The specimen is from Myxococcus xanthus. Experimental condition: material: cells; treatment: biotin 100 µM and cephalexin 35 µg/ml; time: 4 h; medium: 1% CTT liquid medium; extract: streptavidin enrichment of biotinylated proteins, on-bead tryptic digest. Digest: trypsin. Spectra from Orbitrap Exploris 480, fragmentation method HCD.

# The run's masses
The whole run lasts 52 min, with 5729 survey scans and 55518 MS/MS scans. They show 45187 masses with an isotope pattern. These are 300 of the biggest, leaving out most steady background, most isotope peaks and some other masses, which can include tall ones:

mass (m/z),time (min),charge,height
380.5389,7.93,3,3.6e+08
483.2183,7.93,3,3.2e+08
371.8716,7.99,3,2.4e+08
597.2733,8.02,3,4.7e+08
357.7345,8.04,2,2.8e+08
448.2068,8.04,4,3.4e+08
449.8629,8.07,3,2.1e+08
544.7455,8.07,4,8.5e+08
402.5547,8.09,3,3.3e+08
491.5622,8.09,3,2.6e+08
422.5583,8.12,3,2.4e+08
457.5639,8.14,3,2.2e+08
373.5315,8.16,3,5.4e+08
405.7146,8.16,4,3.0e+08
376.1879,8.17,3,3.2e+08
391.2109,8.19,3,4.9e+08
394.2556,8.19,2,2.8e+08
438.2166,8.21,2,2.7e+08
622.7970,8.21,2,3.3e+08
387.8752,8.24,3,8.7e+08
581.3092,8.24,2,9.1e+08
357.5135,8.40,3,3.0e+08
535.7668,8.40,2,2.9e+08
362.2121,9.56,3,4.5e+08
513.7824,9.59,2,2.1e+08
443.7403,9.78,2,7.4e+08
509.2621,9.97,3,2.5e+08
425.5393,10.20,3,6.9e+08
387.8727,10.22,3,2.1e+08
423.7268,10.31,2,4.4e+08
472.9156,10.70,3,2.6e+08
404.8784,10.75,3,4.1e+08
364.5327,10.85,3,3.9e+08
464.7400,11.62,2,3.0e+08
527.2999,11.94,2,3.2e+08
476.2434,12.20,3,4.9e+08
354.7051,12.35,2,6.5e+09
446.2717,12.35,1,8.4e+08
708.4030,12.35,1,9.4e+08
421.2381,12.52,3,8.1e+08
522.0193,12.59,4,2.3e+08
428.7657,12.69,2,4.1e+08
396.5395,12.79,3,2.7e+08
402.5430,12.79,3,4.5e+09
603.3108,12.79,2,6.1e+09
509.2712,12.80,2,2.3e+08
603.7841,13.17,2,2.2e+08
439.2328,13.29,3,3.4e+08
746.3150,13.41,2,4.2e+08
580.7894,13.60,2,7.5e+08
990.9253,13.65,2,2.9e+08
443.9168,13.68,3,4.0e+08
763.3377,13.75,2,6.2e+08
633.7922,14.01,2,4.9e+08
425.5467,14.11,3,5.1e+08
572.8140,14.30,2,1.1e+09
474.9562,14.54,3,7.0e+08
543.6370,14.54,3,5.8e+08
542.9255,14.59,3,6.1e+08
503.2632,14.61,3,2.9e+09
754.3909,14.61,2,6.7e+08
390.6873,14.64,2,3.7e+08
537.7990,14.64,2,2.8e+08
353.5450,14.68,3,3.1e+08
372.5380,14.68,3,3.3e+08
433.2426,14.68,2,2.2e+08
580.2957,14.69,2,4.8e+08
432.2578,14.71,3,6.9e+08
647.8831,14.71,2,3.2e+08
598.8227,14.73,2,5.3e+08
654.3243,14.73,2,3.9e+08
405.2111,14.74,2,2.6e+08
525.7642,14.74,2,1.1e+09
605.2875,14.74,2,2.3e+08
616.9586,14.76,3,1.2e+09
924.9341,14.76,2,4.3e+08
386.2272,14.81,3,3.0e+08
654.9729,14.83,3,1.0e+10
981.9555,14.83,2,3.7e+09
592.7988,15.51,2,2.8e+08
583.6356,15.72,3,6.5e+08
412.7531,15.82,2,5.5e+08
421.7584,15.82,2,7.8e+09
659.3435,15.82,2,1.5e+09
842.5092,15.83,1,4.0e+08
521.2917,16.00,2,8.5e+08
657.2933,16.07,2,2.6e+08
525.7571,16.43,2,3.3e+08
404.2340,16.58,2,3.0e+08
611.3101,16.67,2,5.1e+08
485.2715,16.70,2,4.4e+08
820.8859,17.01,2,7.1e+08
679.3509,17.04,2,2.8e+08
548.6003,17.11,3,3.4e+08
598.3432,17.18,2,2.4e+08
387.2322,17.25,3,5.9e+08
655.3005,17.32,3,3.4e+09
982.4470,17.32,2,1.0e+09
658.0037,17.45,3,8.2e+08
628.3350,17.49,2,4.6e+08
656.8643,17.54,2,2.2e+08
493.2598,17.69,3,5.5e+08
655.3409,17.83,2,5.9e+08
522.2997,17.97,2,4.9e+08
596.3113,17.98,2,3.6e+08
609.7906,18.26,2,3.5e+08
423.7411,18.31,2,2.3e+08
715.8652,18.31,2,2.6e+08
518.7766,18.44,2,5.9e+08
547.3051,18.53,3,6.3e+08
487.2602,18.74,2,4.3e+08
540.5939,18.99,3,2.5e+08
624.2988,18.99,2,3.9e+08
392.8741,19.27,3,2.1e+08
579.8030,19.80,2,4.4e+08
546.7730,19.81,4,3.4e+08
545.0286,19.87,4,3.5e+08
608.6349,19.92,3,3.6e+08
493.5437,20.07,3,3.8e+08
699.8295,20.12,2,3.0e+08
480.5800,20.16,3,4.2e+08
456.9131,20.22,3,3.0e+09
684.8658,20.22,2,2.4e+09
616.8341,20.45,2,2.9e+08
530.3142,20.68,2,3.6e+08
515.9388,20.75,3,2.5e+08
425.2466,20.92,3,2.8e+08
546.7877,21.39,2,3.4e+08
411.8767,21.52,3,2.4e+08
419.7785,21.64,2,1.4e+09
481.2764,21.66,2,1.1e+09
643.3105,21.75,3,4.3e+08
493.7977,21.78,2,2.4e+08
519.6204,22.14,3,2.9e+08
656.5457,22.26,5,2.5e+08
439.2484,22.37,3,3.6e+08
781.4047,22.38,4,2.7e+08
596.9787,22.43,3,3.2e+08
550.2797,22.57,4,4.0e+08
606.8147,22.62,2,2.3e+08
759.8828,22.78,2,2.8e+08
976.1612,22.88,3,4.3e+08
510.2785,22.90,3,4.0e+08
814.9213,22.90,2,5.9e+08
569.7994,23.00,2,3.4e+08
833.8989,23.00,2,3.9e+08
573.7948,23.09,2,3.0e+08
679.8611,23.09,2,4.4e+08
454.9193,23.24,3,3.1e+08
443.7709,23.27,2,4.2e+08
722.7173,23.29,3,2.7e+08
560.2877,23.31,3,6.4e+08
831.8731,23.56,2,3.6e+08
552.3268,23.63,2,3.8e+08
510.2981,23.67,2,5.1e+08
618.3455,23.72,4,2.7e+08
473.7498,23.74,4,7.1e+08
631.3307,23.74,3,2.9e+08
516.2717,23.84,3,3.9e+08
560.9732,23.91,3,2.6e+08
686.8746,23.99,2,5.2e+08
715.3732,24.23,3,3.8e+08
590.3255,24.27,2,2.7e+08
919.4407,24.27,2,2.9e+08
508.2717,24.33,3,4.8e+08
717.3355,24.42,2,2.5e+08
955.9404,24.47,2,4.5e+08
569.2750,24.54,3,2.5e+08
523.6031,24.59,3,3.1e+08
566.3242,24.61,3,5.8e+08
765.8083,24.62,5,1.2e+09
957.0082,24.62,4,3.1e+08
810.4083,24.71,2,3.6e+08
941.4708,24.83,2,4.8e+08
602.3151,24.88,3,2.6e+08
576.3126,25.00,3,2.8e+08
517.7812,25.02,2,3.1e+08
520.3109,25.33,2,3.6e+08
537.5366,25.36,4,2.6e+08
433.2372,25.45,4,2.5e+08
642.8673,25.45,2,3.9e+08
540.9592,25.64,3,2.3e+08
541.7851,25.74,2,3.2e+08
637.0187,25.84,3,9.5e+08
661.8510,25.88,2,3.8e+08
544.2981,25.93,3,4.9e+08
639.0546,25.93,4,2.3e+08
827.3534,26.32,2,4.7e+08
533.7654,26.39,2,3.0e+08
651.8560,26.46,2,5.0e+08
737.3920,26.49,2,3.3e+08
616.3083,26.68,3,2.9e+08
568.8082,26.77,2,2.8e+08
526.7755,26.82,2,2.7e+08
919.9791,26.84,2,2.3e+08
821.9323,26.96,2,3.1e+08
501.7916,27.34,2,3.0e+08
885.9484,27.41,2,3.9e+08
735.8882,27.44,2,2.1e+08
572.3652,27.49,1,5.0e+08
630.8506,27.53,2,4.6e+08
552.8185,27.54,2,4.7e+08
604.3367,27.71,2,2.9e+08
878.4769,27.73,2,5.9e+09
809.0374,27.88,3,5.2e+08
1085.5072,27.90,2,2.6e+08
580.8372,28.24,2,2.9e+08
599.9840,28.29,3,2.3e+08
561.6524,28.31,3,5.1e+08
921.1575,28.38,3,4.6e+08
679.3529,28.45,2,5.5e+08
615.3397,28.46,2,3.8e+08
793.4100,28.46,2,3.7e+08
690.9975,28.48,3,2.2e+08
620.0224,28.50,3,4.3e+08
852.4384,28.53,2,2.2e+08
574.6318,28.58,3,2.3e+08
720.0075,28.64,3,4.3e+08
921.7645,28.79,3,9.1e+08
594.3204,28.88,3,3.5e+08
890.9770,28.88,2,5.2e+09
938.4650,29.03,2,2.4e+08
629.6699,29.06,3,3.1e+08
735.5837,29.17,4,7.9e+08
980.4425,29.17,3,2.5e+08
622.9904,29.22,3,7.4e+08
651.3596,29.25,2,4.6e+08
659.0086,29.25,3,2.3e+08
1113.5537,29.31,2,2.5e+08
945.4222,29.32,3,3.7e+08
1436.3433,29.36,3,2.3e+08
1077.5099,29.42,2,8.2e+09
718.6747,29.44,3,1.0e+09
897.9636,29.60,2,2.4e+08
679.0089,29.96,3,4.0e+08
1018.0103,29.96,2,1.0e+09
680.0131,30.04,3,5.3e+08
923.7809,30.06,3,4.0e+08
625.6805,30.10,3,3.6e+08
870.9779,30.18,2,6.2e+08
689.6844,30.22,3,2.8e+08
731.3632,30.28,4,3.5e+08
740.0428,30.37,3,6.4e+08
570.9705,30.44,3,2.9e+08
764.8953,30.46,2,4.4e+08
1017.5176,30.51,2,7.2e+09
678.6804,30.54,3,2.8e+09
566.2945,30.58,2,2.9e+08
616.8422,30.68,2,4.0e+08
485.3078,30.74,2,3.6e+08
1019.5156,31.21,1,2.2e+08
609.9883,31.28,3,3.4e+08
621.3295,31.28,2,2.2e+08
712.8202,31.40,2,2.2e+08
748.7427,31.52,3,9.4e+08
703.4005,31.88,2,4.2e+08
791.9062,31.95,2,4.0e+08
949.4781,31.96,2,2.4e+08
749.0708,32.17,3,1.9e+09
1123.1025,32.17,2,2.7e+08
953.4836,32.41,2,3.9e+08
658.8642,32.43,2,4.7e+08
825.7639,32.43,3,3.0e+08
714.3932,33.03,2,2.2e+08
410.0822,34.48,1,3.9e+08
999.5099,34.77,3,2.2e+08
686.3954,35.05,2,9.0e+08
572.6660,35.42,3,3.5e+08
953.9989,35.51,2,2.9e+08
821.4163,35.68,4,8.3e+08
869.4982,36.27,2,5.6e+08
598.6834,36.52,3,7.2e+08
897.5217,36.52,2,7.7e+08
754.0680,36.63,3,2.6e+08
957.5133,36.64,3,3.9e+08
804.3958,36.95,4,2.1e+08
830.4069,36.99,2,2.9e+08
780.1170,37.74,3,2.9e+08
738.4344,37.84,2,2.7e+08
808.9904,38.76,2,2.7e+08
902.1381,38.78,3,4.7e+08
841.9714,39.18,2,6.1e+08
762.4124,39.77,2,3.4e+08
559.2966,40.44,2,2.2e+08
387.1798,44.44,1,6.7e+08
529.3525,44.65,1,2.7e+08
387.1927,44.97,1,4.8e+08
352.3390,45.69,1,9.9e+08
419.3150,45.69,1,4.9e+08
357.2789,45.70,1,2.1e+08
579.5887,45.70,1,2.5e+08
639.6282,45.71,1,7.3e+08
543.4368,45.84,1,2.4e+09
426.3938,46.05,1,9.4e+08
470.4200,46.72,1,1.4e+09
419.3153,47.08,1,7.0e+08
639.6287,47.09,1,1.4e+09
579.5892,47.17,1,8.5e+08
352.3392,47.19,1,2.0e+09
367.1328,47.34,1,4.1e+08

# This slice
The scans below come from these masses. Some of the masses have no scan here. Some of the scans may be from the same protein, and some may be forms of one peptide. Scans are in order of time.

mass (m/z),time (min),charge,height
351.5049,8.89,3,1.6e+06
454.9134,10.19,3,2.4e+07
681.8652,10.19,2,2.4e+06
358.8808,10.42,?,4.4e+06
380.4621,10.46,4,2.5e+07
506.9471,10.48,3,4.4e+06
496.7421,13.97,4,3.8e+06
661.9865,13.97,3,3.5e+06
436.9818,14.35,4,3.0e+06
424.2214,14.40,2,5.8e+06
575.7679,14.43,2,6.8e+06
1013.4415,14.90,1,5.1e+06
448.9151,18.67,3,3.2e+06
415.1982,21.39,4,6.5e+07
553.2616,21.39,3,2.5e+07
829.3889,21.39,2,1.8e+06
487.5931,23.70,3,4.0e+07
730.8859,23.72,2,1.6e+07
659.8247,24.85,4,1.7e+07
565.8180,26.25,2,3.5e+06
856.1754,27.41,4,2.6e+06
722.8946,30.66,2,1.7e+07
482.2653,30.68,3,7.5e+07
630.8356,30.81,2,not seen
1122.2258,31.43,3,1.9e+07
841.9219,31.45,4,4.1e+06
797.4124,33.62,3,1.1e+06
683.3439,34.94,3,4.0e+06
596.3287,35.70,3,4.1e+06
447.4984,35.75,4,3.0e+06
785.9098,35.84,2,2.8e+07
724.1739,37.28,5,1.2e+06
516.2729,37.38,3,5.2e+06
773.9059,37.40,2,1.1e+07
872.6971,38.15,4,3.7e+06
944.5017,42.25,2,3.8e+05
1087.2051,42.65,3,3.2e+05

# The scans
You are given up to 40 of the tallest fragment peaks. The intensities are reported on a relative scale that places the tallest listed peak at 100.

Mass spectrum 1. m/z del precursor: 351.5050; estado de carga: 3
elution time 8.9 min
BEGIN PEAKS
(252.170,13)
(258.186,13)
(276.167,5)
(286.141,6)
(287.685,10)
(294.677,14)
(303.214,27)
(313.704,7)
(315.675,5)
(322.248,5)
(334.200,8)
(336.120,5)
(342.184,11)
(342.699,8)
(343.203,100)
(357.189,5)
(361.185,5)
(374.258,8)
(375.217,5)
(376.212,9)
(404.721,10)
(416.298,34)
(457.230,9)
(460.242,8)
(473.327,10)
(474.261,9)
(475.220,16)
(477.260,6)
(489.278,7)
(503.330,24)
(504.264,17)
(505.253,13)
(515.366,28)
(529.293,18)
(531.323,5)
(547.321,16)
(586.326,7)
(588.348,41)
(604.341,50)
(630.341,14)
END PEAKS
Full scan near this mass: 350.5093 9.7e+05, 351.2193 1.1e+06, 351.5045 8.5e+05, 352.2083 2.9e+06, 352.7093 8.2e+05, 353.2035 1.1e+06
Possible peptides:
1. DEGYDVAKR (firm)
Protein: Type VI secretion protein (BHS09_23820, A0AAE6G2R0)
Peak identities: y2 at 303.214; y3 at 374.258; y4 at 473.327; y5 at 588.348; y5 2+ at 294.677; y6 2+ at 376.212; y7 2+ at 404.721; y8-H2O 2+ at 460.242; DVA internal at 286.141; GYD internal at 336.120

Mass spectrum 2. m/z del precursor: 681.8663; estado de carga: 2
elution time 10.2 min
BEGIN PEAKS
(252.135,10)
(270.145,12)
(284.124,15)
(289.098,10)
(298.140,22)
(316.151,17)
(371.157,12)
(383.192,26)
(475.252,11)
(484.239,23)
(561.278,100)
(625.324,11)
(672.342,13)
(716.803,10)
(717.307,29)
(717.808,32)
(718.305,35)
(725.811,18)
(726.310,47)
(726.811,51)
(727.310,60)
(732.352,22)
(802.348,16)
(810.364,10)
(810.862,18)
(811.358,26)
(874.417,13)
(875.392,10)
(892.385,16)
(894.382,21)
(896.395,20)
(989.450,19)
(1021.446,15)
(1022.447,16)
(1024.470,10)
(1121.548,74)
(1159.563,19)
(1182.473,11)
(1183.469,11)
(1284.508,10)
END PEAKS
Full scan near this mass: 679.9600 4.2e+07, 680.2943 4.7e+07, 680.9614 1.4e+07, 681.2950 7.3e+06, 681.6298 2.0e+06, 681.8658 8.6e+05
Possible peptides:
1. LKPKDEGYDVAK (good)
Protein: Type VI secretion protein (BHS09_23820, A0AAE6G2R0)
Peak identities: y8 at 896.395; y10 at 1121.548; y10 2+ at 561.278; y11 2+ at 625.324

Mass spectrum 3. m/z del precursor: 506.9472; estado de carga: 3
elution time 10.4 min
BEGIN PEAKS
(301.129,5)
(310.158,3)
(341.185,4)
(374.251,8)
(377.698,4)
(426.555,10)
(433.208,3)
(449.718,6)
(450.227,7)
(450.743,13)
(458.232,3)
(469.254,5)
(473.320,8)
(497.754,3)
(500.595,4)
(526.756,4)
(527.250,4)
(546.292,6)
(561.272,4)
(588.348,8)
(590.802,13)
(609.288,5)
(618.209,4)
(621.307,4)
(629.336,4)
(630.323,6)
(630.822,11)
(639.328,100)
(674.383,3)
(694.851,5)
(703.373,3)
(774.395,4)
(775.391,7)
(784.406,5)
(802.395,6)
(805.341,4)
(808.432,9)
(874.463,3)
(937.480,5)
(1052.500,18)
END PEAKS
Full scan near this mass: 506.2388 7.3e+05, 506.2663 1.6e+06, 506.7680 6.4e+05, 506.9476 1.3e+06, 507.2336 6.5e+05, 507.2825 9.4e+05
Relative to scan 2, the neutral mass is about 156.10 Da heavier. Shifted by that mass, divided by the ion's charge: that scan's y8 to 1052.500 (y9 here), y10 2+ to 639.328 (y11 2+ here), y11 2+ to 703.373 (y12 2+ here).
Possible peptides:
1. LKPKDEGYDVAKR (firm)
Protein: Type VI secretion protein (BHS09_23820, A0AAE6G2R0)
Peak identities: y3 at 374.251; y4 at 473.320; y5 at 588.348; y7 at 808.432; y8 at 937.480; y9 at 1052.500; y9 2+ at 526.756; y10 2+ at 590.802; y11 2+ at 639.328; y11 3+ at 426.555; y12 2+ at 703.373; y12 3+ at 469.254; y11-H2O 2+ at 630.323; y11-NH3 2+ at 630.822; PKD internal at 341.185; PKDEG internal at 527.250

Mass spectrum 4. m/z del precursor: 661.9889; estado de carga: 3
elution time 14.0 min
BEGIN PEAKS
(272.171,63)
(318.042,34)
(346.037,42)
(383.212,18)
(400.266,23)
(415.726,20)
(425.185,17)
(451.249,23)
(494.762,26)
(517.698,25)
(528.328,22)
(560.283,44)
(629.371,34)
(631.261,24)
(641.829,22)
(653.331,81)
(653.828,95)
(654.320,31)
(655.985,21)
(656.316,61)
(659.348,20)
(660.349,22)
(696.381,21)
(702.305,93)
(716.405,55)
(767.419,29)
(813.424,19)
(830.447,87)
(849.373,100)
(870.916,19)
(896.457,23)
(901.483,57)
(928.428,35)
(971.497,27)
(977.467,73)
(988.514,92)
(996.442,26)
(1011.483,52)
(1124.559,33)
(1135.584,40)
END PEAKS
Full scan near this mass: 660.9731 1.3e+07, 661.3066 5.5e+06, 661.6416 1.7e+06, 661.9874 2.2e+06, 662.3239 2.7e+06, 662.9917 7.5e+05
Possible peptides:
1. KDSDNAAFFSANSTQKPR (firm)
Protein: Type VI secretion protein (BHS09_23820, A0AAE6G2R0)
Peak identities: y2 at 272.171; y3 at 400.266; y4 at 528.328; y5 at 629.371; y6 at 716.405; y7 at 830.447; y7 2+ at 415.726; y8 at 901.483; y8 2+ at 451.249; y9 at 988.514; y9 2+ at 494.762; y10 at 1135.584; y11 2+ at 641.829; y16 2+ at 870.916; y17 2+ at 928.428; b6 at 631.261; b7 at 702.305; b8 at 849.373; b8 2+ at 425.185; b9 at 996.442; y7-NH3 at 813.424; y9-NH3 at 971.497; prec-H2O 3+ at 655.985; prec-NH3 3+ at 656.316

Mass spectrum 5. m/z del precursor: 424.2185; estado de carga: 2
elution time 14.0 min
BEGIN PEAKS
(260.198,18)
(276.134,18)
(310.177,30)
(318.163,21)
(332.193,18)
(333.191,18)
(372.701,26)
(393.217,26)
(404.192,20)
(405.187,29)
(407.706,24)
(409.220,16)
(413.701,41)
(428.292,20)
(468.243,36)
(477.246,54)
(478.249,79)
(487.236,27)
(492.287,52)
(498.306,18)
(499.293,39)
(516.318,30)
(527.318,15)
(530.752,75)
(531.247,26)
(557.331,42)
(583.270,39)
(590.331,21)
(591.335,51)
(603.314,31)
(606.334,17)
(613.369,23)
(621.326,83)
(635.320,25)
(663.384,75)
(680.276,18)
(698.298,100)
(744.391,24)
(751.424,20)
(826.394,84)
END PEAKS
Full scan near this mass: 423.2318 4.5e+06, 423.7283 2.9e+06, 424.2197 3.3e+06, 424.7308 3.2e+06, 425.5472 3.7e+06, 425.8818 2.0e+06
Possible peptides:
1. EQIGSWK (good)
Protein: Type VI secretion protein (BHS09_23820, A0AAE6G2R0)
Peak identities: y2 at 333.191; y4 at 477.246; y5 at 590.331

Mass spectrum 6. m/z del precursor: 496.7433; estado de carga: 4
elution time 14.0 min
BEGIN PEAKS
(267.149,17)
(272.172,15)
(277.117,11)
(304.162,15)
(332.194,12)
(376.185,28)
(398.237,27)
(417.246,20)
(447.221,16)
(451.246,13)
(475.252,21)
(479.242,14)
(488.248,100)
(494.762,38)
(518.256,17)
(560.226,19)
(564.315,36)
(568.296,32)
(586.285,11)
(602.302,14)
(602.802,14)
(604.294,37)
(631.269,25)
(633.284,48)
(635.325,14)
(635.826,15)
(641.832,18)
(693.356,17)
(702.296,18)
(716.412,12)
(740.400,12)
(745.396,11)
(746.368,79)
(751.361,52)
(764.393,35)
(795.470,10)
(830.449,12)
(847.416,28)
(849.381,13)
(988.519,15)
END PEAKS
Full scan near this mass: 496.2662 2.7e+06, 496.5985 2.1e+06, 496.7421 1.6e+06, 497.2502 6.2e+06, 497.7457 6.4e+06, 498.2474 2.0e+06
The same neutral mass as scan 4, in a different charge state and at about the same time. The peaks in common include that scan's b8, y2, y6, y7, y8 2+, y9, y9 2+ and y11 2+.
Possible peptides:
1. KDSDNAAFFSANSTQKPR (firm)
Protein: Type VI secretion protein (BHS09_23820, A0AAE6G2R0)
Peak identities: y2 at 272.172; y6 at 716.412; y7 at 830.449; y8 2+ at 451.246; y9 at 988.519; y9 2+ at 494.762; y10 2+ at 568.296; y11 2+ at 641.832; b5 at 560.226; b6 at 631.269; b8 at 849.381

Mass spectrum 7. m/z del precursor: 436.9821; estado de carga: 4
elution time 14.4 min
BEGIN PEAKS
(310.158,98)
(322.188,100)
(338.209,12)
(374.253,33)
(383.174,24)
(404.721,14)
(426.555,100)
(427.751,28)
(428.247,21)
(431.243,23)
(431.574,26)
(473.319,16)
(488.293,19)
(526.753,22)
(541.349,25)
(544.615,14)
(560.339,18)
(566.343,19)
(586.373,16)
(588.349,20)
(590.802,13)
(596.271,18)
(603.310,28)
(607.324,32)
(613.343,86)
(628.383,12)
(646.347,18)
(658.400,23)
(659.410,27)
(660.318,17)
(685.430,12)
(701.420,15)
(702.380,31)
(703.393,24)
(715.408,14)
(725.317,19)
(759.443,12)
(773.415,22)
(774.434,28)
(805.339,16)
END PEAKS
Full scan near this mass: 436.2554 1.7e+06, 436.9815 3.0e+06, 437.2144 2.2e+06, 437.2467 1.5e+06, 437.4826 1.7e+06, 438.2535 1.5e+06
Compared with scan 3, the neutral mass is about 226.08 Da heavier. Shared peaks include scan 3's y3, y4, y5, y9 2+, y10 2+ and y11 3+. Shifted by that mass, divided by the ion's charge: that scan's y12 3+ to 544.615.
Possible peptides:
1. LK(+226.08)PKDEGYDVAKR (fair)
2. LKPK(+226.08)DEGYDVAKR (speculative)
Protein: Type VI secretion protein (BHS09_23820, A0AAE6G2R0)
Peak identities, taking the likeliest candidate: y3 at 374.253; y4 at 473.319; y5 at 588.349; y9 2+ at 526.753; y10 2+ at 590.802; y11 3+ at 426.555; y12 3+ at 544.615; b5 2+ at 404.721; b4-H2O 2+ at 338.209

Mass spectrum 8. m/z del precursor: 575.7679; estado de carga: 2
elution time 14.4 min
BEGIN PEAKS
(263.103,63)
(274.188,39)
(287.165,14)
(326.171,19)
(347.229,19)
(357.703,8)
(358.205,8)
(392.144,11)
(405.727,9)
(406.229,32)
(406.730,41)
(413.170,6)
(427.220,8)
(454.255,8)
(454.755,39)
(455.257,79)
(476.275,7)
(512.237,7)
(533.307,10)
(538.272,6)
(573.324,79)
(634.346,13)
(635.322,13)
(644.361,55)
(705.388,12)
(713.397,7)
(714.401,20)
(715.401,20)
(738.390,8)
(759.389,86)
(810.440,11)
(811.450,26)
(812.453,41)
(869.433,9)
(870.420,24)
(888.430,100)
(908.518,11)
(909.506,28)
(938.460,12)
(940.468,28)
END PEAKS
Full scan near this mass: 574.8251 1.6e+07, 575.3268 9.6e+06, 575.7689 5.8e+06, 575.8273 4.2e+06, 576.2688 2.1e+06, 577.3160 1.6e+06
Possible peptides:
1. DFEDAPEVTK (firm)
Protein: Type VI secretion protein (BHS09_23820, A0AAE6G2R0)
Peak identities: y3 at 347.229; y4 at 476.275; y5 at 573.324; y5 2+ at 287.165; y6 at 644.361; y7 at 759.389; y8 at 888.430; b2 at 263.103; b3 at 392.144; y8-H2O at 870.420; PEV internal at 326.171; EDAP internal at 413.170; PEVT internal at 427.220

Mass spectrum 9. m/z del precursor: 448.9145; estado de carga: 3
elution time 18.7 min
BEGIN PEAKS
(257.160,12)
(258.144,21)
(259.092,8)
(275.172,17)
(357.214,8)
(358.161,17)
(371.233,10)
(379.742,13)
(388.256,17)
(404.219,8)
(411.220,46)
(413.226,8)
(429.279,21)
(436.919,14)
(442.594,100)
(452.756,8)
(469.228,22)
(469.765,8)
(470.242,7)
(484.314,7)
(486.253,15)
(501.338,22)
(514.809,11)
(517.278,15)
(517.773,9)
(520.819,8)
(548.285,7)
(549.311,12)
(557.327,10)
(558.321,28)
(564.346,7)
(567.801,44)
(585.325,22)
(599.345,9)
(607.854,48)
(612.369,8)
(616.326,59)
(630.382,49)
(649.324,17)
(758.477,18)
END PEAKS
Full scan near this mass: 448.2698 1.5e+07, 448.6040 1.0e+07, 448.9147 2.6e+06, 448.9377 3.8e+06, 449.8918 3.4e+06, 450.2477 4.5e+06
Possible peptides:
1. IPTEVMLTERR (good)
Protein: Type VI secretion protein (BHS09_23820, A0AAE6G2R0)
Peak identities: y7 2+ at 452.756; y8 2+ at 517.278; y9 2+ at 567.801; y10 2+ at 616.326; y10 3+ at 411.220
Probably co-isolated: KVEEVKELLQK (3+), giving y2 at 275.172; b3 at 357.214; y3 at 388.256; b4 at 486.253; y4 at 501.338; b5 at 585.325; y5 at 630.382; y6 at 758.477

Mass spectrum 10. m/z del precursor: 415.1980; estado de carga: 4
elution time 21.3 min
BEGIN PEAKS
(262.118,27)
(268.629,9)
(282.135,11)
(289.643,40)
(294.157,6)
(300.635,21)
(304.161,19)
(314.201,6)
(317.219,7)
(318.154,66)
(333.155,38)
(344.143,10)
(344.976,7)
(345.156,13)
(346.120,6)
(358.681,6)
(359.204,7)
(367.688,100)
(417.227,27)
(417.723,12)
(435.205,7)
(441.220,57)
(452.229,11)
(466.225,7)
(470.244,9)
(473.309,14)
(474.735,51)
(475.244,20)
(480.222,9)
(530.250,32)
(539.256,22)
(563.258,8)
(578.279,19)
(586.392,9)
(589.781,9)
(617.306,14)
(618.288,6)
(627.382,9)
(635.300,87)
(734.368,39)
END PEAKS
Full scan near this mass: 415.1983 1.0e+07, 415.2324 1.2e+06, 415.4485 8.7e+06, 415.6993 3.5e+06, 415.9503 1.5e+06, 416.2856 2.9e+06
Possible peptides:
1. AFNFTEDVVGHHER (firm)
Protein: Type VI secretion protein (BHS09_23820, A0AAE6G2R0)
Peak identities: y2 at 304.161; y3 at 441.220; y4 at 578.279; y4 2+ at 289.643; y5 at 635.300; y5 2+ at 318.154; y6 at 734.368; y6 2+ at 367.688; y8 2+ at 474.735; y9 2+ at 539.256; y10 2+ at 589.781; b3 at 333.155; b4 at 480.222; y6-H2O 2+ at 358.681; y8-NH3 2+ at 466.225; y9-H2O 2+ at 530.250; b5-H2O at 563.258; a4 at 452.229; FN internal at 262.118; VGH internal at 294.157; EDV internal at 344.143

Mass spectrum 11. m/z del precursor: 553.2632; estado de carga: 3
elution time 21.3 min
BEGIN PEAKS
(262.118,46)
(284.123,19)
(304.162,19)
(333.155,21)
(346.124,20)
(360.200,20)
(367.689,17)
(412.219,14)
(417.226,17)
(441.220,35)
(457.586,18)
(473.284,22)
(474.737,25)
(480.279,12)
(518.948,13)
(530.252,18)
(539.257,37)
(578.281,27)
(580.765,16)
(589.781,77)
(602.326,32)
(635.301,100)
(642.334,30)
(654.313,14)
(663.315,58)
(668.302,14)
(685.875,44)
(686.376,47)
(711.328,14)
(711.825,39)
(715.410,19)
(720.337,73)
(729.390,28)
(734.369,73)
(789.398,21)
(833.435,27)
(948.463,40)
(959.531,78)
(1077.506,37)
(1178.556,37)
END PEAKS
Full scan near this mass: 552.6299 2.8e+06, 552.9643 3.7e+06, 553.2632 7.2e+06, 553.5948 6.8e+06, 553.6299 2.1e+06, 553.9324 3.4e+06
The same neutral mass as scan 10, in a different charge state and at about the same time. Shared peaks include scan 10's y3, y4, y5, y6, y6 2+, y8 2+, y9 2+ and y10 2+.
Possible peptides:
1. AFNFTEDVVGHHER (firm)
Protein: Type VI secretion protein (BHS09_23820, A0AAE6G2R0)
Peak identities: y2 at 304.162; y3 at 441.220; y4 at 578.281; y5 at 635.301; y6 at 734.369; y6 2+ at 367.689; y7 at 833.435; y7 2+ at 417.226; y8 at 948.463; y8 2+ at 474.737; y9 at 1077.506; y9 2+ at 539.257; y10 at 1178.556; y10 2+ at 589.781; y11 2+ at 663.315; y12 2+ at 720.337; b3 at 333.155; y9-H2O 2+ at 530.252; y11-H2O 2+ at 654.313; y12-H2O 2+ at 711.328; y12-NH3 2+ at 711.825; FN internal at 262.118; TED internal at 346.124
Probably co-isolated: TPSPDAKPFIEIGQR (3+), giving y3 at 360.200; y4 at 473.284; y5 at 602.326; y6 at 715.410; y8 at 959.531

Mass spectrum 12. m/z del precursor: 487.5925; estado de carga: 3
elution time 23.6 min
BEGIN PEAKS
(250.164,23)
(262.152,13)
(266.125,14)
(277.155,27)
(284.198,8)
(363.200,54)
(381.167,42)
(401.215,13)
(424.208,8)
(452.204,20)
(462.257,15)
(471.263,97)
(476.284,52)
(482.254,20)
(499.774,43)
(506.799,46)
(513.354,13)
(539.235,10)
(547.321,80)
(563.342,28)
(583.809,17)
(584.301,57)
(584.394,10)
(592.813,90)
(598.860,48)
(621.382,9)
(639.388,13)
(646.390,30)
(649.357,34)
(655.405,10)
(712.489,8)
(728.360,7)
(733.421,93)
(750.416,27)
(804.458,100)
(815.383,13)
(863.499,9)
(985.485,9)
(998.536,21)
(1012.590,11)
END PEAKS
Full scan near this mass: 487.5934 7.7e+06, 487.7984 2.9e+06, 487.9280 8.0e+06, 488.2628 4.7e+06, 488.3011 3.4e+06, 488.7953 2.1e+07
Possible peptides:
1. YLWGHASVALTSR (firm)
Protein: Type VI secretion protein (BHS09_23820, A0AAE6G2R0)
Peak identities: y2 at 262.152; y3 at 363.200; y4 at 476.284; y5 at 547.321; y6 at 646.390; y7 at 733.421; y8 at 804.458; y9 2+ at 471.263; y10 at 998.536; y10 2+ at 499.774; y11 2+ at 592.813; y12 2+ at 649.357; b2 at 277.155; b6 at 728.360; b7 at 815.383; b9 at 985.485; y9-H2O 2+ at 462.257; y11-H2O 2+ at 583.809; y11-NH3 2+ at 584.301; GHA internal at 266.125; WGH internal at 381.167; WGHA internal at 452.204
Probably co-isolated: ILGVQQIAIGGADKAPLRK (4+), giving b3 at 284.198; y4 at 513.354; b6 at 639.388; y6 at 712.489; y10 at 1012.590

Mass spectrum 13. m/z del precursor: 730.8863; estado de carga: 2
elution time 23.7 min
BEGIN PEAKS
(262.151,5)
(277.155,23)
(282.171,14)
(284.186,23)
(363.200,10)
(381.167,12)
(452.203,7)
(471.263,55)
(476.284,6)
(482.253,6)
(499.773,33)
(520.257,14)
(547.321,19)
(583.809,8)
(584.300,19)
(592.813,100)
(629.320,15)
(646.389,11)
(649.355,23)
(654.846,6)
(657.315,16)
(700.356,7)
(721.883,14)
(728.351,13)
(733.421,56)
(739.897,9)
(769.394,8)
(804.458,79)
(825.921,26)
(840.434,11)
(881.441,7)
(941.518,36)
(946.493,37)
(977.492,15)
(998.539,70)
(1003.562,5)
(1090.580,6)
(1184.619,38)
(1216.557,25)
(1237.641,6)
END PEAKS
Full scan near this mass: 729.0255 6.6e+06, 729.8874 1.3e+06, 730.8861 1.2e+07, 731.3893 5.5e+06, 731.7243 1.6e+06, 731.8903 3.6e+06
Same neutral mass as scan 12, in a different charge state and at about the same time. The peaks in common include scan 12's y6, y7, y8, y9 2+, y10, y10 2+, y11 2+ and y12 2+.
Possible peptides:
1. YLWGHASVALTSR (firm)
Protein: Type VI secretion protein (BHS09_23820, A0AAE6G2R0)
Peak identities: y2 at 262.151; y3 at 363.200; y4 at 476.284; y5 at 547.321; y6 at 646.389; y7 at 733.421; y8 at 804.458; y9 at 941.518; y9 2+ at 471.263; y10 at 998.539; y10 2+ at 499.773; y11 at 1184.619; y11 2+ at 592.813; y12 2+ at 649.355; b2 at 277.155; b4 at 520.257; b5 at 657.315; b6 at 728.351; y11-H2O 2+ at 583.809; y11-NH3 2+ at 584.300; a5 at 629.320; a6 at 700.356; prec-H2O 2+ at 721.883; WGH internal at 381.167; WGHA internal at 452.203

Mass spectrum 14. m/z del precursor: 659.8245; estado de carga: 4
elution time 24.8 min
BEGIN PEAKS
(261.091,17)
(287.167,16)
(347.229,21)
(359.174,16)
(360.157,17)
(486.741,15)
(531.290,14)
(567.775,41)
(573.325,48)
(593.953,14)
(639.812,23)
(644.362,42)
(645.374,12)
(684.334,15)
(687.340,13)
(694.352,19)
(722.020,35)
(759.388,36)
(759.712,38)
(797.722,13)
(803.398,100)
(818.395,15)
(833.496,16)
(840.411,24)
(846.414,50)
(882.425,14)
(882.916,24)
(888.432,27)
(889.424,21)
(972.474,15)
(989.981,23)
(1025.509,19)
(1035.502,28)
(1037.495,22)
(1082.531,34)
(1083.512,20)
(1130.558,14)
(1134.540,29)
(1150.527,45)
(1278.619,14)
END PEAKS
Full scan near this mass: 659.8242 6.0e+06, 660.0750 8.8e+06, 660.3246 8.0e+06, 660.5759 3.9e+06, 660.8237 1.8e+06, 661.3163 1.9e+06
Compared with scan 8, this peptide measures about 1485.75 Da heavier. The peaks in common include scan 8's y3, y5, y5 2+, y6, y7 and y8.
Possible peptides:
1. VEMLNASKEDLQKDFEDAPEVTK (firm)
Protein: Type VI secretion protein (BHS09_23820, A0AAE6G2R0)
Peak identities: y3 at 347.229; y5 at 573.325; y5 2+ at 287.167; y6 at 644.362; y7 at 759.388; y8 at 888.432; y9 at 1035.502; y10 at 1150.527; y11 at 1278.619; y11 2+ at 639.812; y15 2+ at 882.425; y17 2+ at 989.981; y18 2+ at 1025.509; y19 2+ at 1082.531; y19 3+ at 722.020; y20 3+ at 759.712; y21 3+ at 803.398; y22 3+ at 846.414; b3 at 360.157; y20-NH3 2+ at 1130.558; EM internal at 261.091; MLN internal at 359.174

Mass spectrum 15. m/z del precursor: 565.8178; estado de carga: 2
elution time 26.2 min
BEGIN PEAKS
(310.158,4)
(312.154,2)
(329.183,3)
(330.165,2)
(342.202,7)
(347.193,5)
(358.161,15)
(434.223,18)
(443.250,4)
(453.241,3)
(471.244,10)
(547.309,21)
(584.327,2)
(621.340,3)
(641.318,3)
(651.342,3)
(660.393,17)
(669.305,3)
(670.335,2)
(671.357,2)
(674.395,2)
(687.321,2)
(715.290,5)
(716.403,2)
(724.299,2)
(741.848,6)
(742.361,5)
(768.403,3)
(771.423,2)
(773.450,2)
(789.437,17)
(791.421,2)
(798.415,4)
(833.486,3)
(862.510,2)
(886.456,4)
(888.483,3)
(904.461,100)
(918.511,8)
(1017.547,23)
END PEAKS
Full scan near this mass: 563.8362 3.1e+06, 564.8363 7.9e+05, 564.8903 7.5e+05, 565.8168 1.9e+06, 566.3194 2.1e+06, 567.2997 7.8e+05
Possible peptides:
1. LLDEILSEAK (firm)
Protein: Type VI secretion protein (BHS09_23820, A0AAE6G2R0)
Peak identities: y3 at 347.193; y4 at 434.223; y5 at 547.309; y6 at 660.393; y7 at 789.437; y8 at 904.461; y9 at 1017.547; b3 at 342.202; b4 at 471.244; b5 at 584.327; y3-H2O at 329.183; y3-NH3 at 330.165; y7-H2O at 771.423; y8-H2O at 886.456; a4 at 443.250; LDE internal at 358.161

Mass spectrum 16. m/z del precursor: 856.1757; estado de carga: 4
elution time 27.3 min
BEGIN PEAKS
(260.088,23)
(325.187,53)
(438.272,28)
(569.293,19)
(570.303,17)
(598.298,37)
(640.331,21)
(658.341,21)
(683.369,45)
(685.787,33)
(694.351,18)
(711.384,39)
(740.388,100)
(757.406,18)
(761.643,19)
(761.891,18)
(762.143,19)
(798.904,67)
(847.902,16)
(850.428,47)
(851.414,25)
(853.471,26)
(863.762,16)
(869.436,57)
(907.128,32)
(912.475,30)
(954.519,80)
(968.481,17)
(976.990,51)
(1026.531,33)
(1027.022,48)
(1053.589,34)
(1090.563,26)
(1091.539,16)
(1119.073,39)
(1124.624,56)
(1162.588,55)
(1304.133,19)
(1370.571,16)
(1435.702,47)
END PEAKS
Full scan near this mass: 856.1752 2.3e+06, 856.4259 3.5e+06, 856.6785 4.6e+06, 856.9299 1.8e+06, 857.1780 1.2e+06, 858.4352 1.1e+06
Possible peptides:
1. WSPNIIGPQSGGAVENLPLHQYEAM(+57.02)GEIQTK (speculative)
Protein: Type VI secretion protein (BHS09_23820, A0AAE6G2R0), if the peptide is right
Peak identities: y14 2+ at 851.414; b5 at 598.298; b6 at 711.384; y6-NH3 at 658.341; y21-H2O 2+ at 1162.588; b6-NH3 at 694.351; a5 at 570.303

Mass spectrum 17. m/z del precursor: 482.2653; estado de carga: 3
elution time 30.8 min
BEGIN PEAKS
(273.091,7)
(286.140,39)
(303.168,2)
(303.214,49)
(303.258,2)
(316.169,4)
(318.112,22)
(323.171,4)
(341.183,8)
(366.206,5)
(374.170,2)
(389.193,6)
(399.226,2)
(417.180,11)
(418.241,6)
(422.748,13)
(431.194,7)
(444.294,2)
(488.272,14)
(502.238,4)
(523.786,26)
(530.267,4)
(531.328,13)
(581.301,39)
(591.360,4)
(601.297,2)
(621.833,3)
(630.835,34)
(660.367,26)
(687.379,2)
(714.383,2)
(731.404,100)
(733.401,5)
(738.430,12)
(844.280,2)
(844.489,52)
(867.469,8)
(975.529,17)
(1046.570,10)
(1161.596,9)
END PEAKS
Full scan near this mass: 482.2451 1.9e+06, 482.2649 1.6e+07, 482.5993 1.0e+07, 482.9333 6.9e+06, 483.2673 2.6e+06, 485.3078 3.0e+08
Possible peptides:
1. ALVDAMIAEIDKR (firm)
Protein: Type VI secretion protein (BHS09_23820, A0AAE6G2R0)
Peak identities: y2 at 303.214; y3 at 418.241; y4 at 531.328; y5 at 660.367; y6 at 731.404; y6 2+ at 366.206; y7 at 844.489; y7 2+ at 422.748; y8 at 975.529; y8 2+ at 488.272; y9 at 1046.570; y9 2+ at 523.786; y10 at 1161.596; y10 2+ at 581.301; y11 2+ at 630.835; y12 2+ at 687.379; b4 at 399.226; b6 at 601.297; b7 at 714.383; y11-H2O 2+ at 621.833; VDA internal at 286.140; AMI internal at 316.169; DAM internal at 318.112; VDAM internal at 417.180; DAMI internal at 431.194

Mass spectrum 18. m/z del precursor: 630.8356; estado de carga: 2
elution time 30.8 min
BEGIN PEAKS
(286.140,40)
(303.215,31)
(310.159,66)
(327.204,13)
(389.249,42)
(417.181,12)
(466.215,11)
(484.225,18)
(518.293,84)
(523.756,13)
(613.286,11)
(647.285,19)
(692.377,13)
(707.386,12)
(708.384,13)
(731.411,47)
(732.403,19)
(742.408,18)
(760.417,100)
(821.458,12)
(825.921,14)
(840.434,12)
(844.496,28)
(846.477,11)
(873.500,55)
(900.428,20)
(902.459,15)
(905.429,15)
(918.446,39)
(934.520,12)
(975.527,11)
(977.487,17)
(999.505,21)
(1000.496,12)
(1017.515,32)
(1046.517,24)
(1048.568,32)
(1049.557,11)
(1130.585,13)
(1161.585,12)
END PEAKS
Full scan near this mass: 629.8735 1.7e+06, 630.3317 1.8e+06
Compared with scan 17, the neutral mass is about 184.12 Da lighter. Shared peaks include that scan's y2, y6, y7, y8 and y10. Moved by the same mass: scan 17's b6 to 417.181 (b4 here).
Possible peptides:
1. VDAMIAEIDKR (firm)
Protein: Type VI secretion protein (BHS09_23820, A0AAE6G2R0)
Peak identities: y2 at 303.215; y6 at 731.411; y7 at 844.496; y8 at 975.527; y10 at 1161.585; b3 at 286.140; b4 at 417.181

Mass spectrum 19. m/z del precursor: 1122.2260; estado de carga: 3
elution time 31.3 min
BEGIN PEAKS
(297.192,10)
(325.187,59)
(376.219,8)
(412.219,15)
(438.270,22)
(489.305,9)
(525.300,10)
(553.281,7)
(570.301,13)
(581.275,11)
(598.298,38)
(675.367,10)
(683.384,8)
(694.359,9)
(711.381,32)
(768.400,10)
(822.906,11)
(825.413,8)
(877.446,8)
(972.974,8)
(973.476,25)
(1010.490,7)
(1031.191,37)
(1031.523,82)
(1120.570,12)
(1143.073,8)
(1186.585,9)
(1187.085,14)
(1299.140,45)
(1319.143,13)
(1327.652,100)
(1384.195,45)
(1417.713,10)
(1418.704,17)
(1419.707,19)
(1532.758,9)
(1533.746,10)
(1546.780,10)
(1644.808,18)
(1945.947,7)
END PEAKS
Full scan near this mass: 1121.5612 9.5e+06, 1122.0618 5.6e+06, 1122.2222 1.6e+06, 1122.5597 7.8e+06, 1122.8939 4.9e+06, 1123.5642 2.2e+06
Possible peptides:
1. WSPNIIGPQSGGAVENLPLHQYEAMGEIQTK (good)
Protein: Type VI secretion protein (BHS09_23820, A0AAE6G2R0)
Peak identities: y3 at 376.219; y4 at 489.305; y6 at 675.367; y8 at 877.446; y14 at 1644.808; y14 2+ at 822.906; y21 2+ at 1143.073; y22 2+ at 1186.585; y24 2+ at 1299.140; y25 2+ at 1327.652; y26 2+ at 1384.195; y29 3+ at 1031.191; b5 at 598.298; b6 at 711.381; b7 at 768.400; y25-NH3 2+ at 1319.143; b5-NH3 at 581.275; b6-NH3 at 694.359; a5 at 570.301; a6 at 683.384; PNI internal at 325.187; SPNI internal at 412.219; PNII internal at 438.270; y29 3+ iso1 at 1031.523; y22 2+ iso1 at 1187.085

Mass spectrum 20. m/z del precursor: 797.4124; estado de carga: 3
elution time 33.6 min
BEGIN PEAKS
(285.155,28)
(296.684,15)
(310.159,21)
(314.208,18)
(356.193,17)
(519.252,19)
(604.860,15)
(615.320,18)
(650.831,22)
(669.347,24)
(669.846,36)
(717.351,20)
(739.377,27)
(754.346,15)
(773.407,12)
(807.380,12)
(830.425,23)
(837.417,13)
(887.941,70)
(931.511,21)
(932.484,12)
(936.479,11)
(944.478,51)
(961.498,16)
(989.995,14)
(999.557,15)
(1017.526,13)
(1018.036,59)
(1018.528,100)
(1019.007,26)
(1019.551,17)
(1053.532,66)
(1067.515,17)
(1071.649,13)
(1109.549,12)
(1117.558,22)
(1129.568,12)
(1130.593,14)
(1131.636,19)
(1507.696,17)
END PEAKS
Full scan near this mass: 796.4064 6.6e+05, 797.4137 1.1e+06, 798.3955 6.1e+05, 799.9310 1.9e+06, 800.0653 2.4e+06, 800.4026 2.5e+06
Possible peptides:
1. GVQAFITEMLAPNRSEERVDK (good)
Protein: Type VI secretion protein (BHS09_23820, A0AAE6G2R0)
Peak identities: y8 at 1018.528; y10 2+ at 615.320; y11 2+ at 650.831; y14 2+ at 837.417; y15 2+ at 887.941; y16 2+ at 944.478; y17 2+ at 1018.036; y18 2+ at 1053.532; y19 2+ at 1117.558; b3 at 285.155; b4 at 356.193

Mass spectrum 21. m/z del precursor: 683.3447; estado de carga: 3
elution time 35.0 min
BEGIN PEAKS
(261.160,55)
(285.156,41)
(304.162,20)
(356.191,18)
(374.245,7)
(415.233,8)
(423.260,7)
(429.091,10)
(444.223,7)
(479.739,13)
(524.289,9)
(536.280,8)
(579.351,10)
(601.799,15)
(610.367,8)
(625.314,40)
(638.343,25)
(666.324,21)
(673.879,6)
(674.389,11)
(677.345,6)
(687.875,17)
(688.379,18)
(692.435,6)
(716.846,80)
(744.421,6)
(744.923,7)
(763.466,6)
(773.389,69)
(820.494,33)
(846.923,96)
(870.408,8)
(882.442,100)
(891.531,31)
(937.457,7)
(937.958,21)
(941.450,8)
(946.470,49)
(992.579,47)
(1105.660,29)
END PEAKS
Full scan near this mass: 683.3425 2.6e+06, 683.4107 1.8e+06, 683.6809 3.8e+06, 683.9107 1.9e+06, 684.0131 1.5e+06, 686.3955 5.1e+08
Relative to scan 20, the neutral mass is about 342.20 Da lighter. Shared peaks include that scan's b3 and b4. Moved by the same mass, divided by the ion's charge: that scan's y10 2+ to 444.223 (y7 2+ here), y11 2+ to 479.739 (y8 2+ here), y14 2+ to 666.324 (y11 2+ here), y15 2+ to 716.846 (y12 2+ here), y16 2+ to 773.389 (y13 2+ here).
Possible peptides:
1. GVQAFITEMLAPNRSEER (firm)
Protein: Type VI secretion protein (BHS09_23820, A0AAE6G2R0)
Peak identities: y2 at 304.162; y7 2+ at 444.223; y8 2+ at 479.739; y9 2+ at 536.280; y10 2+ at 601.799; y11 2+ at 666.324; y12 2+ at 716.846; y13 2+ at 773.389; y14 2+ at 846.923; y15 2+ at 882.442; y16 2+ at 946.470; b3 at 285.156; b4 at 356.191; b17 2+ at 937.457; y7-NH3 at 870.408; y8-NH3 at 941.450; y16-NH3 2+ at 937.958; prec-H2O 3+ at 677.345
Probably co-isolated: FLLTAGAIGVLYK (2+), giving b2 at 261.160; b3 at 374.245; y3 at 423.260; y5 at 579.351; b7 at 674.389; y6 at 692.435; y7 at 763.466; y8 at 820.494; y9 at 891.531; y10 at 992.579; y11 at 1105.660

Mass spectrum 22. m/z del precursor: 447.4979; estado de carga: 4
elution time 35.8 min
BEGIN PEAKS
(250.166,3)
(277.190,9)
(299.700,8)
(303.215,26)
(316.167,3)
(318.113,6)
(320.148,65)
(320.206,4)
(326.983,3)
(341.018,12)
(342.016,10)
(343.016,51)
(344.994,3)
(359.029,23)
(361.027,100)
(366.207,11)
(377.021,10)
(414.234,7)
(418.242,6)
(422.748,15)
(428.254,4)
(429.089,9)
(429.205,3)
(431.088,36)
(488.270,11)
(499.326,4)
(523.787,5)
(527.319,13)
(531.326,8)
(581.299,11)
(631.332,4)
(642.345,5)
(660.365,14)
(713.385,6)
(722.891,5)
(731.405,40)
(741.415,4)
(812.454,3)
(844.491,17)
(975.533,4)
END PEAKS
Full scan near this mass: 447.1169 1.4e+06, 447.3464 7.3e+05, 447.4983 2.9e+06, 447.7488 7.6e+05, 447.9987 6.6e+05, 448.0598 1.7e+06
Against scan 17, this peptide measures about 342.19 Da heavier. The peaks in common include that scan's y6, y6 2+, y7, y7 2+, y8, y8 2+, y9 2+ and y10 2+. Shifted by that mass: scan 17's b4 to 741.415 (b7 here).
Possible peptides:
1. VDKALVDAMIAEIDKR (firm)
Protein: Type VI secretion protein (BHS09_23820, A0AAE6G2R0)
Peak identities: y2 at 303.215; y3 at 418.242; y4 at 531.326; y5 at 660.365; y6 at 731.405; y6 2+ at 366.207; y7 at 844.491; y7 2+ at 422.748; y8 at 975.533; y8 2+ at 488.270; y9 2+ at 523.787; y10 2+ at 581.299; y13 2+ at 722.891; b4 at 414.234; b5 at 527.319; b7 at 741.415; b8 at 812.454; a5 at 499.326; AMI internal at 316.167; DAM internal at 318.113; DKAL internal at 428.254

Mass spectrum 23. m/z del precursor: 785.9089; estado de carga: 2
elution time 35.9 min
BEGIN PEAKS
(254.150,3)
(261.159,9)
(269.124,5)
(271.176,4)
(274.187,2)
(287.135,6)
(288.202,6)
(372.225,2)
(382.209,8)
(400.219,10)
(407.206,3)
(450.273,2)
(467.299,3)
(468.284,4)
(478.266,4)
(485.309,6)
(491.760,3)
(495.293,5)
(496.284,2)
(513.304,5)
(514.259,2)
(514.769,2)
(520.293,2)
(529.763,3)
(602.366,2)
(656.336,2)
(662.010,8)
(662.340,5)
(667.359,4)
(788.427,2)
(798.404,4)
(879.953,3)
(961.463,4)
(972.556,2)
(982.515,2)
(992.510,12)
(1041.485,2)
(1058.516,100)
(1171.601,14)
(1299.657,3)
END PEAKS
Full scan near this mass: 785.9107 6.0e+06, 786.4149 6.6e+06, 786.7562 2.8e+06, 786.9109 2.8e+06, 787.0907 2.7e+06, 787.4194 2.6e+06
Possible peptides:
1. LGTQLPYMFIMTR (firm)
Protein: Type VI secretion protein (BHS09_23820, A0AAE6G2R0)
Peak identities: y3 at 407.206; y4 at 520.293; y5 at 667.359; y6 at 798.404; y7 at 961.463; y8 at 1058.516; y8 2+ at 529.763; y9 at 1171.601; y10 at 1299.657; b4 at 400.219; b5 at 513.304; y8-NH3 at 1041.485; b3-H2O at 254.150; b4-H2O at 382.209; b5-H2O at 495.293; a4 at 372.225; a5 at 485.309; FI internal at 261.159; GTQ-H2O internal at 269.124; GTQ internal at 287.135

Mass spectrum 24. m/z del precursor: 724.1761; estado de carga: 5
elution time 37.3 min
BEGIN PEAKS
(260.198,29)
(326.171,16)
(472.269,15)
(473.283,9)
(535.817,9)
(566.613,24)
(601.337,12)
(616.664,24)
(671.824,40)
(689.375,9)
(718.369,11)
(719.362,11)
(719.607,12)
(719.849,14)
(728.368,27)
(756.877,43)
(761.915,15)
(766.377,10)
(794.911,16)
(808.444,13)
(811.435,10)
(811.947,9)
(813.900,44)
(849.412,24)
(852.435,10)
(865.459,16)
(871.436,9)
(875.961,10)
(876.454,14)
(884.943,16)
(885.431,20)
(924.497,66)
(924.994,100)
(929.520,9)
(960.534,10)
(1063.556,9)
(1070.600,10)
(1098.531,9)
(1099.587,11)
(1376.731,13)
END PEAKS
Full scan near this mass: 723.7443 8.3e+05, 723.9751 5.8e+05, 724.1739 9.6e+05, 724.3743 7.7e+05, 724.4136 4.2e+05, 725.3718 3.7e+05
Possible peptides:
1. KC(+57.02)ASVAAMAHAPFIGNAAPEVFGEESFLKLPDLK isolated at M+1 (good)
Protein: Type VI secretion protein (BHS09_23820, A0AAE6G2R0)
Peak identities: y2 at 260.198; y4 at 472.269; y13 2+ at 761.915; y14 2+ at 811.435; y15 2+ at 875.961; y16 2+ at 924.497; y16 3+ at 616.664; b11 at 1098.531; b13 2+ at 671.824; b14 2+ at 728.368; b15 2+ at 756.877; b16 2+ at 813.900; b17 2+ at 849.412; b17 3+ at 566.613; b18 2+ at 884.943; b14-H2O 2+ at 719.362; b14-NH3 2+ at 719.849; PEV internal at 326.171; y16 2+ iso1 at 924.994

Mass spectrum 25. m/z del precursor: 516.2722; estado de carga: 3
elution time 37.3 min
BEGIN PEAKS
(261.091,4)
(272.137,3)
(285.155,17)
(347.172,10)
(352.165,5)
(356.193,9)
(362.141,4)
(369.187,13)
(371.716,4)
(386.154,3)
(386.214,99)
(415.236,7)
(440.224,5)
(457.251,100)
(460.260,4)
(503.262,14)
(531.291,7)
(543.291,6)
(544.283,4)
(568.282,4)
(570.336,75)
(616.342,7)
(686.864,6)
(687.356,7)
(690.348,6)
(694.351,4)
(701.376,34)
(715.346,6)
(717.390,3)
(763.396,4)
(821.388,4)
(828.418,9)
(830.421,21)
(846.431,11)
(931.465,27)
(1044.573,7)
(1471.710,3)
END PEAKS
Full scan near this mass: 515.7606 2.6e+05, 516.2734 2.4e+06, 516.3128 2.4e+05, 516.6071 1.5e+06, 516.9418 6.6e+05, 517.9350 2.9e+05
Possible peptides:
1. GVQAFITEMLAPNR (firm)
Protein: Type VI secretion protein (BHS09_23820, A0AAE6G2R0)
Peak identities: y3 at 386.214; y4 at 457.251; y5 at 570.336; y6 at 701.376; y7 at 830.421; y8 at 931.465; b3 at 285.155; b4 at 356.193; b5 at 503.262; b6 at 616.342; b7 at 717.390; b8 at 846.431; y2-NH3 at 272.137; y3-NH3 at 369.187; y4-NH3 at 440.224; b8-H2O at 828.418; EM internal at 261.091; QAF internal at 347.172

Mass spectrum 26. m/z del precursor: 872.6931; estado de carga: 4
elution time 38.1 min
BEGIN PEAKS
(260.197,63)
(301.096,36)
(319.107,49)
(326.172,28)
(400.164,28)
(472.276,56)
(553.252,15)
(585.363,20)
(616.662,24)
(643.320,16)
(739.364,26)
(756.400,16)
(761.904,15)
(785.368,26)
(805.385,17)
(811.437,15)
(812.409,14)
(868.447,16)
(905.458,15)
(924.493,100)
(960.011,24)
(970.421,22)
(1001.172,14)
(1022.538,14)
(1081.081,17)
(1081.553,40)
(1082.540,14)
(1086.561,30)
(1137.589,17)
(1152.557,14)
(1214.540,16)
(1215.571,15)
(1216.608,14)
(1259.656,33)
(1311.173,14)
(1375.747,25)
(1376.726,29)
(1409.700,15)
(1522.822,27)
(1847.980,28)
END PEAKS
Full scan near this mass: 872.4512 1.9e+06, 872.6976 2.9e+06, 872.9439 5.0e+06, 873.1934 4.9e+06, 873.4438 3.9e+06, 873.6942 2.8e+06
Possible peptides:
1. C(+57.02)ASVAAMAHAPFIGNAAPEVFGEESFLKLPDLK (good)
Protein: Type VI secretion protein (BHS09_23820, A0AAE6G2R0)
Peak identities: y2 at 260.197; y4 at 472.276; y5 at 585.363; y12 at 1375.747; y13 at 1522.822; y13 2+ at 761.904; y14 2+ at 811.437; y16 at 1847.980; y16 2+ at 924.493; y16 3+ at 616.662; y17 2+ at 960.011; y21 2+ at 1137.589; y23 2+ at 1259.656; b3 at 319.107; b10 at 970.421; b12 at 1214.540; b16 2+ at 785.368; b3-H2O at 301.096; b4-H2O at 400.164; prec-NH3 4+ at 868.447; PEV internal at 326.172

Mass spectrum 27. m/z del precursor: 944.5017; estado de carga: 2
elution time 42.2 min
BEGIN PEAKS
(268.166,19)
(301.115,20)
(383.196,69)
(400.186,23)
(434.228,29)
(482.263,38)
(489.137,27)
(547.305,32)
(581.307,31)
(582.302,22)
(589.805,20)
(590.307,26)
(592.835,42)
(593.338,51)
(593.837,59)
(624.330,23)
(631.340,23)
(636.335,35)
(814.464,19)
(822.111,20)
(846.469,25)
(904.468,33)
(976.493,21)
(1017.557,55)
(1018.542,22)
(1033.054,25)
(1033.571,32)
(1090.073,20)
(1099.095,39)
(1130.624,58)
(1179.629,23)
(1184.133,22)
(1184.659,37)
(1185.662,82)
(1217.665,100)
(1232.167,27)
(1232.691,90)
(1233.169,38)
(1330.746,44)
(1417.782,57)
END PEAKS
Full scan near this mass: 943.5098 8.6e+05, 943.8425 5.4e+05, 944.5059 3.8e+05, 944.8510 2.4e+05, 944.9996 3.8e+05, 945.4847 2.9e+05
Against scan 15, the neutral mass is about 757.37 Da heavier. The peaks in common include scan 15's y4, y5, y8 and y9. Moved by the same mass: that scan's y6 to 1417.782 (y13 here).
Possible peptides:
1. VANDASLSLLDEILSEAK (firm)
Protein: Type VI secretion protein (BHS09_23820, A0AAE6G2R0)
Peak identities: y4 at 434.228; y5 at 547.305; y8 at 904.468; y9 at 1017.557; y10 at 1130.624; y11 at 1217.665; y12 at 1330.746; y13 at 1417.782; b4 at 400.186; AND internal at 301.115

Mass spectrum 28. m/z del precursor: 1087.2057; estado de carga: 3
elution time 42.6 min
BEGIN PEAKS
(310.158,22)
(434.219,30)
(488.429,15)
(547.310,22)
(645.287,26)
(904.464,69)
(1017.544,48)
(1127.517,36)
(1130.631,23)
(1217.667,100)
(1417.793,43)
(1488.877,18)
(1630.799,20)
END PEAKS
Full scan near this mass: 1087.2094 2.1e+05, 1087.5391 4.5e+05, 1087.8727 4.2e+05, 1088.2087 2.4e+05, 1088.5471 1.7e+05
Possible peptides:
1. ANETQTQK(+226.08)STGVANDASLSLLDEILSEAK (tentative)
Protein: Type VI secretion protein (BHS09_23820, A0AAE6G2R0), if the peptide is right
Peak identities: y5 at 547.310; y8 at 904.464; y9 at 1017.544; y10 at 1130.631; y11 at 1217.667; y13 at 1417.793; b6 at 645.287; b8 at 1127.517

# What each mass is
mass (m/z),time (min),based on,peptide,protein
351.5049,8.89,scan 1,DEGYDVAKR,Type VI secretion protein (A0AAE6G2R0)
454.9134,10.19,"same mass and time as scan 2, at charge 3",LKPKDEGYDVAK,Type VI secretion protein (A0AAE6G2R0)
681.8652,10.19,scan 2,LKPKDEGYDVAK,Type VI secretion protein (A0AAE6G2R0)
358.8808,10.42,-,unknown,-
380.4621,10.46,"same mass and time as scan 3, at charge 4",LKPKDEGYDVAKR,Type VI secretion protein (A0AAE6G2R0)
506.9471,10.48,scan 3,LKPKDEGYDVAKR,Type VI secretion protein (A0AAE6G2R0)
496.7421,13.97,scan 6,KDSDNAAFFSANSTQKPR,Type VI secretion protein (A0AAE6G2R0)
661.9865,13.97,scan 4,KDSDNAAFFSANSTQKPR,Type VI secretion protein (A0AAE6G2R0)
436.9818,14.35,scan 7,LK(+226.08)PKDEGYDVAKR (site uncertain),Type VI secretion protein (A0AAE6G2R0)
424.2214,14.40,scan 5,EQIGSWK,Type VI secretion protein (A0AAE6G2R0)
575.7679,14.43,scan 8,DFEDAPEVTK,Type VI secretion protein (A0AAE6G2R0)
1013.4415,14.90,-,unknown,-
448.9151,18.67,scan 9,IPTEVMLTERR,Type VI secretion protein (A0AAE6G2R0)
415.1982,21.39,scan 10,AFNFTEDVVGHHER,Type VI secretion protein (A0AAE6G2R0)
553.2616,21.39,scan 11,AFNFTEDVVGHHER,Type VI secretion protein (A0AAE6G2R0)
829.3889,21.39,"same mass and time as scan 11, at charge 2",AFNFTEDVVGHHER,Type VI secretion protein (A0AAE6G2R0)
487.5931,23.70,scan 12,YLWGHASVALTSR,Type VI secretion protein (A0AAE6G2R0)
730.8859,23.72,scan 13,YLWGHASVALTSR,Type VI secretion protein (A0AAE6G2R0)
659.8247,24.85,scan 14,VEMLNASKEDLQKDFEDAPEVTK,Type VI secretion protein (A0AAE6G2R0)
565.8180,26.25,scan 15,LLDEILSEAK,Type VI secretion protein (A0AAE6G2R0)
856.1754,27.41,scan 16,WSPNIIGPQSGGAVENLPLHQYEAM(+57.02)GEIQTK (only a guess),"Type VI secretion protein (A0AAE6G2R0), if the peptide is right"
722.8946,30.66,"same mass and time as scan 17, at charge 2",ALVDAMIAEIDKR,Type VI secretion protein (A0AAE6G2R0)
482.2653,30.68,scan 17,ALVDAMIAEIDKR,Type VI secretion protein (A0AAE6G2R0)
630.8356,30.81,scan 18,VDAMIAEIDKR,Type VI secretion protein (A0AAE6G2R0)
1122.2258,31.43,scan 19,WSPNIIGPQSGGAVENLPLHQYEAMGEIQTK,Type VI secretion protein (A0AAE6G2R0)
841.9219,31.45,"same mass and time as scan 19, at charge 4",WSPNIIGPQSGGAVENLPLHQYEAMGEIQTK,Type VI secretion protein (A0AAE6G2R0)
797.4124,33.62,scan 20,GVQAFITEMLAPNRSEERVDK,Type VI secretion protein (A0AAE6G2R0)
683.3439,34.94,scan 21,GVQAFITEMLAPNRSEER,Type VI secretion protein (A0AAE6G2R0)
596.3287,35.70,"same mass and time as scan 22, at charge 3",VDKALVDAMIAEIDKR,Type VI secretion protein (A0AAE6G2R0)
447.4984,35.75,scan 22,VDKALVDAMIAEIDKR,Type VI secretion protein (A0AAE6G2R0)
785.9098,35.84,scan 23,LGTQLPYMFIMTR,Type VI secretion protein (A0AAE6G2R0)
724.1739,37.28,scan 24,KC(+57.02)ASVAAMAHAPFIGNAAPEVFGEESFLKLPDLK isolated at M+1,Type VI secretion protein (A0AAE6G2R0)
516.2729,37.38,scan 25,GVQAFITEMLAPNR,Type VI secretion protein (A0AAE6G2R0)
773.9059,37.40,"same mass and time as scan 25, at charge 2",GVQAFITEMLAPNR,Type VI secretion protein (A0AAE6G2R0)
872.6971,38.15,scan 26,C(+57.02)ASVAAMAHAPFIGNAAPEVFGEESFLKLPDLK,Type VI secretion protein (A0AAE6G2R0)
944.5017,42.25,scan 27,VANDASLSLLDEILSEAK,Type VI secretion protein (A0AAE6G2R0)
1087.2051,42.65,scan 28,ANETQTQK(+226.08)STGVANDASLSLLDEILSEAK (only a guess),"Type VI secretion protein (A0AAE6G2R0), if the peptide is right"

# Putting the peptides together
- Scans 1, 2, 3, 4, 5, 6, 7, 8, 9, 10, 11, 12, 13, 14, 15, 17, 18, 19, 20, 21, 22, 23, 24, 25, 26 and 27: 22 peptides of Type VI secretion protein (BHS09_23820, A0AAE6G2R0). These scans cover residues 13-77, 116-138, 179-212, 260-286, 296-337, 353-370, 387-399 and 410-416 of its 494 residues. Scans 16 and 28 may belong here too.